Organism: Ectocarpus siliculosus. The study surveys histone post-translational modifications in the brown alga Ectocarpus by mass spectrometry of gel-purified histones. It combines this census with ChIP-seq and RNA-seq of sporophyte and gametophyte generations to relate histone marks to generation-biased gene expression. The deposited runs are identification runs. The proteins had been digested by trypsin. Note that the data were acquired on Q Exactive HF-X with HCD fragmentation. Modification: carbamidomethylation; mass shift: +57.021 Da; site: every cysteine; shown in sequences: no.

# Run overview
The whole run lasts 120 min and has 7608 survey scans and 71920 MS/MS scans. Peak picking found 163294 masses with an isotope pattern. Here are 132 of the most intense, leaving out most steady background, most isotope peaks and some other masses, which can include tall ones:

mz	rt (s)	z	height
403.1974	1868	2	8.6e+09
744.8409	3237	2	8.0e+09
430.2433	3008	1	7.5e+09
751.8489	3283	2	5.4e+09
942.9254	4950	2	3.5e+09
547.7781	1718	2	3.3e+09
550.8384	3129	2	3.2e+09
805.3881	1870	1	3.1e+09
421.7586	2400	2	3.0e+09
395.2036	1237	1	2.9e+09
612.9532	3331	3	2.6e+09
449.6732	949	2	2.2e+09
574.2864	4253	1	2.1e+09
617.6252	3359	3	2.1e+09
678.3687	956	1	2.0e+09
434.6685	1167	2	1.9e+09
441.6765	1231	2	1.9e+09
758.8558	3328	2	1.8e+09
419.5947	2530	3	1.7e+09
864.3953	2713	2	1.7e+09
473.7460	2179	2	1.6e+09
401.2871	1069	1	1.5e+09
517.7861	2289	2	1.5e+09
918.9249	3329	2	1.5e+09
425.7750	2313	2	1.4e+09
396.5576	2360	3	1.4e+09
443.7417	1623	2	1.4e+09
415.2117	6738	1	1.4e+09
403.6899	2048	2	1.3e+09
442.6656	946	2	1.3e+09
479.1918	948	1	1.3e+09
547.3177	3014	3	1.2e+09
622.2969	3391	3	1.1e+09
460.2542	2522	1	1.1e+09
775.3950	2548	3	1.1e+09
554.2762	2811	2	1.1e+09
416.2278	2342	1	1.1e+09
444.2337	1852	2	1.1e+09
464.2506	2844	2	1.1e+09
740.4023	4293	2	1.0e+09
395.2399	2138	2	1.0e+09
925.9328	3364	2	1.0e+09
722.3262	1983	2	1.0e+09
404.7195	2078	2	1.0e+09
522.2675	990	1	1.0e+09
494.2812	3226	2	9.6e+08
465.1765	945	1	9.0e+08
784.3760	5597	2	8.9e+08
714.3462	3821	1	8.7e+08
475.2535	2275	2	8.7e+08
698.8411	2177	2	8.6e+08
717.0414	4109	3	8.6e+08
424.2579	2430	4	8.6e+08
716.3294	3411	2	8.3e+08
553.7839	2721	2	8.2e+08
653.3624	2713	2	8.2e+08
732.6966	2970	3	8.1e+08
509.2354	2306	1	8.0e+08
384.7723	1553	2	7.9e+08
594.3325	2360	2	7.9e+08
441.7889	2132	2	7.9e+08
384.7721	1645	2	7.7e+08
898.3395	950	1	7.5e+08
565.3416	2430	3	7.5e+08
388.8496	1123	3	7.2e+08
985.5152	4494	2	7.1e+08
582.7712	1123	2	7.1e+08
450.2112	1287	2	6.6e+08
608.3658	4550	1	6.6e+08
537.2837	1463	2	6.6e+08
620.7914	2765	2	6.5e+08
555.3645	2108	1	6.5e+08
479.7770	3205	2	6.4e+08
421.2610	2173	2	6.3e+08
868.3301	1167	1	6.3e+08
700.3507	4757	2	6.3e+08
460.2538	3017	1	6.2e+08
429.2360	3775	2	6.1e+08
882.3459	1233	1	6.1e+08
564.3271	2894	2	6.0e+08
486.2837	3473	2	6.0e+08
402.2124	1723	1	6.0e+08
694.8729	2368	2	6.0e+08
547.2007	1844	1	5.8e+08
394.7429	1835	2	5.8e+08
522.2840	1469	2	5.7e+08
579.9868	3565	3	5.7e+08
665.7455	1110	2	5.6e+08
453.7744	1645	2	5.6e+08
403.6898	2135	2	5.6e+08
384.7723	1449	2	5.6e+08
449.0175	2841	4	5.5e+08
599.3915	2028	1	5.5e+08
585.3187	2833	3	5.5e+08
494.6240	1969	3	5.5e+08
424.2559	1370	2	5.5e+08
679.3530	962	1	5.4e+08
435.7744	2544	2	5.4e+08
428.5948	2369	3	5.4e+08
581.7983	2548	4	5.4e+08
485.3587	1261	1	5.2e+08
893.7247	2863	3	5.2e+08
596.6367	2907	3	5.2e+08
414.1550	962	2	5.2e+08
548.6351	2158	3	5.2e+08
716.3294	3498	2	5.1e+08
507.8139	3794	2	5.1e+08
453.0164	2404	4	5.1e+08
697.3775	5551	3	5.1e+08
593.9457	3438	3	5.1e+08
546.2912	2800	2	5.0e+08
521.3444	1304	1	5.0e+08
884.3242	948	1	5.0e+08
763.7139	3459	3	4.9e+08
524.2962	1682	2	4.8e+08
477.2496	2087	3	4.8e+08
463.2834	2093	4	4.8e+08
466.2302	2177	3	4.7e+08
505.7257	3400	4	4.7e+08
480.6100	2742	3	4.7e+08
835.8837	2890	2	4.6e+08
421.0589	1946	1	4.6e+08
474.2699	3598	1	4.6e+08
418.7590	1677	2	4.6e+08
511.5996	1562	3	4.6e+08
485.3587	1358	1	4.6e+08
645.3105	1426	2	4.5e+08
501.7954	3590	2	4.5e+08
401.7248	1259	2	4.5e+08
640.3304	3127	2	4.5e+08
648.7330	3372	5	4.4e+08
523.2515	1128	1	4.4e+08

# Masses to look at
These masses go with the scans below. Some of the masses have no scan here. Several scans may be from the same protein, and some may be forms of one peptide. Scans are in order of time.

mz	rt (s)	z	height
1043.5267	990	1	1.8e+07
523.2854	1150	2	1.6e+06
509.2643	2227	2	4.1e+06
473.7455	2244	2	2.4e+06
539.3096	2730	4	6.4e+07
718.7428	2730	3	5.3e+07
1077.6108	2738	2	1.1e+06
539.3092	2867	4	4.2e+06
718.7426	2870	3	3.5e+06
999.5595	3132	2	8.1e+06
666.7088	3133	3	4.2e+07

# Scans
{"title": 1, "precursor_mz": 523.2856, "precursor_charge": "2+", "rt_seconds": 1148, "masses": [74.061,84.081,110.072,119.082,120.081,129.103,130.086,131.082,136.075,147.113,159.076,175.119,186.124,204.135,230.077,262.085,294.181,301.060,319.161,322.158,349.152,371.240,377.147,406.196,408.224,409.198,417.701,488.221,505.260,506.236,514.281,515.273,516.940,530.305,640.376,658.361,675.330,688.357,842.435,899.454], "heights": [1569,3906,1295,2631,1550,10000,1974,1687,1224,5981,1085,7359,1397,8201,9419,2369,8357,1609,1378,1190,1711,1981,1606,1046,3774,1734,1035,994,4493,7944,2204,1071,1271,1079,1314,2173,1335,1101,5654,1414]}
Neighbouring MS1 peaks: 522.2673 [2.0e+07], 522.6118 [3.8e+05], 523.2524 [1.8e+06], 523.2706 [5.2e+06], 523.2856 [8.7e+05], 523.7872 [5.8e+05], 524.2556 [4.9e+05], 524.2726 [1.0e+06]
Putative IDs:
1) RTIPATSDGK | confident, 99%
From: Photosystem II extrinsic protein V (psbV, D1J771)
Peak labels: 147.11 -> y1, 204.14 -> y2, 319.16 -> y3, 406.20 -> y4, 675.33 -> y7, 371.24 -> b3, 640.38 -> b6, 842.44 -> b8, 899.45 -> b9, 129.10 -> y1-18, 130.09 -> y1-17, 186.12 -> y2-18, 514.28 -> prec-18^2+, 74.06 -> imm T, 84.08 -> imm K-17

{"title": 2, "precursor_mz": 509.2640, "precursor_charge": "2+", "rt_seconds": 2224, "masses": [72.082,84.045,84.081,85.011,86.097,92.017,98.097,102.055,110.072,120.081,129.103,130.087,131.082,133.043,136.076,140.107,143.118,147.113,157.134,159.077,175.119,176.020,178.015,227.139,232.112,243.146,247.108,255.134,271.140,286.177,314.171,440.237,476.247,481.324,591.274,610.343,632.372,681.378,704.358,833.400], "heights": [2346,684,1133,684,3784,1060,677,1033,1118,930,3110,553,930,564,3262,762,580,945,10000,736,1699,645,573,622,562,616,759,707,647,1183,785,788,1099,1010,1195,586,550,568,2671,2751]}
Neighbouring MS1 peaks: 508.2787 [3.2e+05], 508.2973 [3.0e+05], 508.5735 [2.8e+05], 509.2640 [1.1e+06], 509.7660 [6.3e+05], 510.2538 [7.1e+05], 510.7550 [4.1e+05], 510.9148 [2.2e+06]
Putative IDs:
1) AIELDEATR | confident, 99%
From: Photosystem II extrinsic protein V (psbV, D1J771)
Peak labels: 175.12 -> y1, 476.25 -> y4, 591.27 -> y5, 704.36 -> y6, 833.40 -> y7, 314.17 -> b3, 157.13 -> a2, 286.18 -> a3, 84.05 -> imm E-18, 86.10 -> imm L/I, 102.06 -> imm E

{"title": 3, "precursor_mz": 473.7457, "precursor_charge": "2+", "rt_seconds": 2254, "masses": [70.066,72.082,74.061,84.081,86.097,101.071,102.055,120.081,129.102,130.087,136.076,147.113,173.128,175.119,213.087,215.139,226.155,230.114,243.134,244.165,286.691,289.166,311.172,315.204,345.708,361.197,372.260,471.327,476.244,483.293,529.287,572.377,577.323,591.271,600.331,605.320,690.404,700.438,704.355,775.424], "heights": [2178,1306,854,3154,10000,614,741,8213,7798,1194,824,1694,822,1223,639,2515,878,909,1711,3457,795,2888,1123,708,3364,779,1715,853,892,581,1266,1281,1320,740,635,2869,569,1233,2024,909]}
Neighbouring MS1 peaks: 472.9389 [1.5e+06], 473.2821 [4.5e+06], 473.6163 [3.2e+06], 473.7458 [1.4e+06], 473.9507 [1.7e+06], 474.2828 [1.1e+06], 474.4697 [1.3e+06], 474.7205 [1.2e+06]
Against scan 2, this peptide measures about 71.04 Da lighter. Shared peaks include that scan's y1, y4, y5 and y6. Shifted by that mass: that scan's b3 to 243.13 (b2 here).
Putative IDs:
1) IELDEATR | likely, 75%
From: Photosystem II extrinsic protein V (psbV, D1J771), if the peptide is right
Peak labels: 175.12 -> y1, 476.24 -> y4, 591.27 -> y5, 704.36 -> y6, 243.13 -> b2, 230.11 -> y4-17^2+, 215.14 -> a2, 74.06 -> imm T, 86.10 -> imm L/I, 102.06 -> imm E

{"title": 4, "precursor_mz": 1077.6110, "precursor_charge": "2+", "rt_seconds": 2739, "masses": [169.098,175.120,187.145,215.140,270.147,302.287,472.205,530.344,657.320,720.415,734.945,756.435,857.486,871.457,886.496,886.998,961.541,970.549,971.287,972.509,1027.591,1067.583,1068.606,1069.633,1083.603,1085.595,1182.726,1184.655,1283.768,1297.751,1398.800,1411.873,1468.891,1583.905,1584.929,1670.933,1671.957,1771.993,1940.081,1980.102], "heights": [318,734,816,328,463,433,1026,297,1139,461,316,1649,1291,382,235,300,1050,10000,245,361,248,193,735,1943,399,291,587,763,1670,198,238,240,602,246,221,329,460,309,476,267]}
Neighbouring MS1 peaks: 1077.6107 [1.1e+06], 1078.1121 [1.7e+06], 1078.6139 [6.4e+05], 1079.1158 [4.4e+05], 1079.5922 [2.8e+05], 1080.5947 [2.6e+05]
Putative IDs:
1) TIPATSDGKTIVLTPEQVKR | confident, 99%
From: Photosystem II extrinsic protein V (psbV, D1J771)
Peak labels: 175.12 -> y1, 530.34 -> y4, 756.44 -> y6, 857.49 -> y7, 1069.63 -> y9, 1182.73 -> y10, 1283.77 -> y11, 1411.87 -> y12, 1468.89 -> y13, 734.95 -> y13^2+, 1583.91 -> y14, 1670.93 -> y15, 1771.99 -> y16, 886.50 -> y16^2+, 1940.08 -> y18, 970.55 -> y18^2+, 215.14 -> b2, 871.46 -> b9, 972.51 -> b10, 1085.60 -> b11, 1184.66 -> b12, 1297.75 -> b13, 1398.80 -> b14, 1980.10 -> b19, 961.54 -> y18-18^2+, 1067.58 -> b11-18, 187.15 -> a2, 1068.61 -> prec-18^2+, 169.10 -> int. PA, 270.15 -> int. PAT, 472.21 -> int. PATSD, 887.00 -> y16^2+ isotope

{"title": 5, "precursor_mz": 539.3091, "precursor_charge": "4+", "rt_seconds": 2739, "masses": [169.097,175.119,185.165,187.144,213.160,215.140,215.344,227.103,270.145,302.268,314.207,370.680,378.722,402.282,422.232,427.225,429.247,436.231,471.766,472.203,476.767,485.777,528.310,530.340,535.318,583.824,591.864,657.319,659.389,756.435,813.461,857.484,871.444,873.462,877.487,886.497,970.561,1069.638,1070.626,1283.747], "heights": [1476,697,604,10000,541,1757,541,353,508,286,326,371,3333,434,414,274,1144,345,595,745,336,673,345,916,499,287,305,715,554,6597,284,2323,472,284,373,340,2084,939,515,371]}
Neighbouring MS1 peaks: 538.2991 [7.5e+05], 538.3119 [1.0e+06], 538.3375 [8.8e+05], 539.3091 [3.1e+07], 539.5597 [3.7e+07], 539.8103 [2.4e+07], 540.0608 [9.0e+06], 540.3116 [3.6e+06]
Same neutral mass as scan 4, in a different charge state and at about the same time. Recurring here: scan 4's b9, y1, y4, y6, y7, y9, y11 and y16^2+.
Putative IDs:
1) TIPATSDGKTIVLTPEQVKR | confident, 99%
From: Photosystem II extrinsic protein V (psbV, D1J771)
Peak labels: 175.12 -> y1, 402.28 -> y3, 530.34 -> y4, 659.39 -> y5, 756.44 -> y6, 378.72 -> y6^2+, 857.48 -> y7, 429.25 -> y7^2+, 970.56 -> y8, 1069.64 -> y9, 535.32 -> y9^2+, 591.86 -> y10^2+, 1283.75 -> y11, 886.50 -> y16^2+, 485.78 -> y18^4+, 215.14 -> b2, 871.44 -> b9, 436.23 -> b9^2+, 877.49 -> y16-18^2+, 427.23 -> b9-18^2+, 583.82 -> b12-18^2+, 187.14 -> a2, 169.10 -> int. PA, 185.17 -> int. IV-28, 213.16 -> int. IV, 227.10 -> int. PE, 270.15 -> int. PAT, 314.21 -> int. TIV, 472.20 -> int. PATSD

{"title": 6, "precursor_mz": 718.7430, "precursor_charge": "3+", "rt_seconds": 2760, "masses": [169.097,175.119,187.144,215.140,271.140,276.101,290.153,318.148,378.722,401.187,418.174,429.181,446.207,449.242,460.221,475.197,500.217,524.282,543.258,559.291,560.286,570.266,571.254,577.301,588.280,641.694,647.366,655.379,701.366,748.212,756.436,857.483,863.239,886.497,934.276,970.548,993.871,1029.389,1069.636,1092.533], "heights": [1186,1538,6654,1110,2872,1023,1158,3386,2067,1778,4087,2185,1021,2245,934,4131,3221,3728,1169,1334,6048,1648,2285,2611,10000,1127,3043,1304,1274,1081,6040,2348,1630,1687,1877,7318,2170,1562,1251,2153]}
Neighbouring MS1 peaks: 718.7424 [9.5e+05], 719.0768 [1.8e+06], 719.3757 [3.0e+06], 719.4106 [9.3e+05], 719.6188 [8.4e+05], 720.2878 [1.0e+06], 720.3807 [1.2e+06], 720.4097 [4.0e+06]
The same neutral mass as scan 5, in a different charge state and at about the same time. Recurring here: that scan's b2, y1, y6, y6^2+, y7, y9 and y16^2+.
Putative IDs:
1) TIPATSDGKTIVLTPEQVKR | probable, 90%
From: Photosystem II extrinsic protein V (psbV, D1J771)
Peak labels: 175.12 -> y1, 756.44 -> y6, 378.72 -> y6^2+, 857.48 -> y7, 1069.64 -> y9, 886.50 -> y16^2+, 970.55 -> y18^2+, 647.37 -> y18^3+, 215.14 -> b2, 187.14 -> a2

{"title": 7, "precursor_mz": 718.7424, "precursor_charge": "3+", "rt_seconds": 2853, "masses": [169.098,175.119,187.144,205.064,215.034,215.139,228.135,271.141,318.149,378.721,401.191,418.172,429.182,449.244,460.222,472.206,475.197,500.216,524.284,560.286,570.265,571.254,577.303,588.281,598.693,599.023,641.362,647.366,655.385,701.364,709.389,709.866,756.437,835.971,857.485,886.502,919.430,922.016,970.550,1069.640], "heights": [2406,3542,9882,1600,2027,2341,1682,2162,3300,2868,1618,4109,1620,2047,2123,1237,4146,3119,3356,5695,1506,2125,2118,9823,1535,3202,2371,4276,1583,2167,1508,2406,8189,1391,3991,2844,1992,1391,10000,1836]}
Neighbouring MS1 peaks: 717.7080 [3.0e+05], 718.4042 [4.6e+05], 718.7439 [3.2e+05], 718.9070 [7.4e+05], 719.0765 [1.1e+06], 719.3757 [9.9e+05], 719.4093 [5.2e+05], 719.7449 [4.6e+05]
The same precursor as scan 6, but 2 min later. The peaks in common include scan 6's b2, y1, y6, y6^2+, y7, y9, y16^2+ and y18^3+.
Putative IDs:
1) TIPATSDGKTIVLTPEQVKR | probable, 90%
From: Photosystem II extrinsic protein V (psbV, D1J771)
Peak labels: 175.12 -> y1, 756.44 -> y6, 378.72 -> y6^2+, 857.49 -> y7, 1069.64 -> y9, 835.97 -> y15^2+, 886.50 -> y16^2+, 922.02 -> y17^2+, 647.37 -> y18^3+, 215.14 -> b2, 187.14 -> a2, 472.21 -> int. PATSD

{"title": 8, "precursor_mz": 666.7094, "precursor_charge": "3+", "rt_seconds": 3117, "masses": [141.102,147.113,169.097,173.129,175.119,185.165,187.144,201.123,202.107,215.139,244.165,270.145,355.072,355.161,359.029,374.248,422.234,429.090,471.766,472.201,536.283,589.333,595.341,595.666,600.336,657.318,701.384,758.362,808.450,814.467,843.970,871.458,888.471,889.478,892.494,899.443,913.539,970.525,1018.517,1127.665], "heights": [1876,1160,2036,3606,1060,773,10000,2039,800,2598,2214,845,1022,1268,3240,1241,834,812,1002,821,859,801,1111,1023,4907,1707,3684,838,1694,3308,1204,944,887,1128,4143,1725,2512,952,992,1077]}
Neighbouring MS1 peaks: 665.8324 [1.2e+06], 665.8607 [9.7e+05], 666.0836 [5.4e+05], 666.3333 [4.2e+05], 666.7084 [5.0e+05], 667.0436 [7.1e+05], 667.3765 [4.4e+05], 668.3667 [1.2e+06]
Compared with scan 7, the neutral mass is about 156.10 Da lighter. Recurring here: that scan's b2. Moved by the same mass, divided by the ion's charge: scan 7's y6 to 600.34 (y5 here), y7 to 701.38 (y6 here), y9 to 913.54 (y8 here), y16^2+ to 808.45 (y15^2+ here), y17^2+ to 843.97 (y16^2+ here).
Putative IDs:
1) TIPATSDGKTIVLTPEQVK | confident, 99%
From: Photosystem II extrinsic protein V (psbV, D1J771)
Peak labels: 147.11 -> y1, 600.34 -> y5, 701.38 -> y6, 814.47 -> y7, 913.54 -> y8, 1127.67 -> y10, 808.45 -> y15^2+, 843.97 -> y16^2+, 892.49 -> y17^2+, 215.14 -> b2, 871.46 -> b9, 187.14 -> a2, 141.10 -> int. PA-28, 169.10 -> int. PA, 270.15 -> int. PAT, 355.16 -> int. PEQ, 472.20 -> int. PATSD

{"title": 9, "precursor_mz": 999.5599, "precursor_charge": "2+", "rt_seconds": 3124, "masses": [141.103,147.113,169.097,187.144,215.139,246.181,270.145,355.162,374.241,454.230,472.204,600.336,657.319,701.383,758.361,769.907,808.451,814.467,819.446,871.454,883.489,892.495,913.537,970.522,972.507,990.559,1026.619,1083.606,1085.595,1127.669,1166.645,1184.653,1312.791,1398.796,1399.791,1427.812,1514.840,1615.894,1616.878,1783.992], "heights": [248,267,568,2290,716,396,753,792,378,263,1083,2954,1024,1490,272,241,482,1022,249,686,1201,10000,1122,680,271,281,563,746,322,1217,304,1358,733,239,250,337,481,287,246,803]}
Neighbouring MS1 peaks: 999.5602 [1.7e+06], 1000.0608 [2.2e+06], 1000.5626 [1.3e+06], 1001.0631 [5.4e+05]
The same neutral mass as scan 8, in a different charge state and at about the same time. Recurring here: scan 8's y1, y5, y6, y7, y8, y10, y15^2+ and y17^2+.
Putative IDs:
1) TIPATSDGKTIVLTPEQVK | confident, 99%
From: Photosystem II extrinsic protein V (psbV, D1J771)
Peak labels: 147.11 -> y1, 246.18 -> y2, 374.24 -> y3, 600.34 -> y5, 701.38 -> y6, 814.47 -> y7, 913.54 -> y8, 1026.62 -> y9, 1127.67 -> y10, 1312.79 -> y12, 1427.81 -> y13, 1514.84 -> y14, 1615.89 -> y15, 808.45 -> y15^2+, 1783.99 -> y17, 892.50 -> y17^2+, 215.14 -> b2, 871.45 -> b9, 972.51 -> b10, 1085.60 -> b11, 1184.65 -> b12, 1398.80 -> b14, 883.49 -> y17-18^2+, 1166.65 -> b12-18, 187.14 -> a2, 990.56 -> prec-18^2+, 141.10 -> int. PA-28, 169.10 -> int. PA, 270.15 -> int. PAT, 355.16 -> int. PEQ, 454.23 -> int. PEQV, 472.20 -> int. PATSD, 1399.79 -> b14 isotope

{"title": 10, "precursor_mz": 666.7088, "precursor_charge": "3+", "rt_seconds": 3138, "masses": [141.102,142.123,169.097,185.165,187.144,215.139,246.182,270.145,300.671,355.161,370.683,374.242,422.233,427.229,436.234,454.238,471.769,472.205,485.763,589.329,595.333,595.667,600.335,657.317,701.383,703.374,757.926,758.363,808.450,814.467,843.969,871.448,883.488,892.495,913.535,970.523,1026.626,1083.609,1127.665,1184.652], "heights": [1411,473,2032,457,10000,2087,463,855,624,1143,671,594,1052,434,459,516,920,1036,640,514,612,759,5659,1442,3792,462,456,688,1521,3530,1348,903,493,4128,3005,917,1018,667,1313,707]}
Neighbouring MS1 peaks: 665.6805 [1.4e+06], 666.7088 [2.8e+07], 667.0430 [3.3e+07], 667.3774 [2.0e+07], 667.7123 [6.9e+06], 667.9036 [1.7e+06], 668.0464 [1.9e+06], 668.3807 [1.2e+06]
The same neutral mass as scan 9, in a different charge state and at about the same time. The peaks in common include scan 9's y5, y6, y7, y8, y9, y10, y15^2+ and y17^2+.
Putative IDs:
1) TIPATSDGKTIVLTPEQVK | confident, 99%
From: Photosystem II extrinsic protein V (psbV, D1J771)
Peak labels: 246.18 -> y2, 374.24 -> y3, 600.34 -> y5, 300.67 -> y5^2+, 701.38 -> y6, 814.47 -> y7, 913.54 -> y8, 1026.63 -> y9, 1127.67 -> y10, 757.93 -> y14^2+, 808.45 -> y15^2+, 843.97 -> y16^2+, 892.50 -> y17^2+, 595.33 -> y17^3+, 215.14 -> b2, 871.45 -> b9, 436.23 -> b9^2+, 1184.65 -> b12, 883.49 -> y17-18^2+, 427.23 -> b9-18^2+, 187.14 -> a2, 141.10 -> int. PA-28, 169.10 -> int. PA, 270.15 -> int. PAT, 355.16 -> int. PEQ, 472.21 -> int. PATSD, 595.67 -> y17^3+ isotope

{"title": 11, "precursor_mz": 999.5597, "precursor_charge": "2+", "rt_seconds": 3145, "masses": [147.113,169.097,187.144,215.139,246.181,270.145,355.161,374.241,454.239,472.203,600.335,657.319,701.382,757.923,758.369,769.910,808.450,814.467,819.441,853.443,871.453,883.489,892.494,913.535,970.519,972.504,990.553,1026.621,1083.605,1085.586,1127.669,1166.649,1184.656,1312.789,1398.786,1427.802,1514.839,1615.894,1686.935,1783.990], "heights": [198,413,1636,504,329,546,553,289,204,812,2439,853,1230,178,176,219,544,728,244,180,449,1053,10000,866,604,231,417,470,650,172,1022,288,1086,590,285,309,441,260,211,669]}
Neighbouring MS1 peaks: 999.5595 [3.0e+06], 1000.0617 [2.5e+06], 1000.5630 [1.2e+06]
The same neutral mass as scan 10, at another charge and at about the same time. Shared peaks include scan 10's y6, y7, y8, y9, y10, y14^2+, y15^2+ and y17^2+.
Putative IDs:
1) TIPATSDGKTIVLTPEQVK | confident, 99%
From: Photosystem II extrinsic protein V (psbV, D1J771)
Peak labels: 147.11 -> y1, 246.18 -> y2, 374.24 -> y3, 600.34 -> y5, 701.38 -> y6, 814.47 -> y7, 913.54 -> y8, 1026.62 -> y9, 1127.67 -> y10, 1312.79 -> y12, 1427.80 -> y13, 1514.84 -> y14, 757.92 -> y14^2+, 1615.89 -> y15, 808.45 -> y15^2+, 1686.94 -> y16, 1783.99 -> y17, 892.49 -> y17^2+, 215.14 -> b2, 871.45 -> b9, 972.50 -> b10, 1085.59 -> b11, 1184.66 -> b12, 1398.79 -> b14, 883.49 -> y17-18^2+, 853.44 -> b9-18, 1166.65 -> b12-18, 187.14 -> a2, 990.55 -> prec-18^2+, 169.10 -> int. PA, 270.15 -> int. PAT, 355.16 -> int. PEQ, 472.20 -> int. PATSD

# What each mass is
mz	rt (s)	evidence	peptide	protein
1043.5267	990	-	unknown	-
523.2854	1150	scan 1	RTIPATSDGK	psbV
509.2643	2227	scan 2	AIELDEATR	psbV
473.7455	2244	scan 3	IELDEATR (uncertain)	psbV, if the peptide is right
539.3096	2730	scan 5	TIPATSDGKTIVLTPEQVKR	psbV
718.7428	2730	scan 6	TIPATSDGKTIVLTPEQVKR	psbV
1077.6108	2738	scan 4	TIPATSDGKTIVLTPEQVKR	psbV
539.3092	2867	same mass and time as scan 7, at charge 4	TIPATSDGKTIVLTPEQVKR	psbV
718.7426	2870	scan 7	TIPATSDGKTIVLTPEQVKR	psbV
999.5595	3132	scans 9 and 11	TIPATSDGKTIVLTPEQVK	psbV
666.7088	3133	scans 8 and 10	TIPATSDGKTIVLTPEQVK	psbV

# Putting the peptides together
- Scans 1, 2, 4, 5, 6, 7, 8, 9, 10 and 11: 4 peptides of Photosystem II extrinsic protein V (psbV, D1J771). These scans cover residues 24-52 of its 161 residues. Scan 3 may belong here too.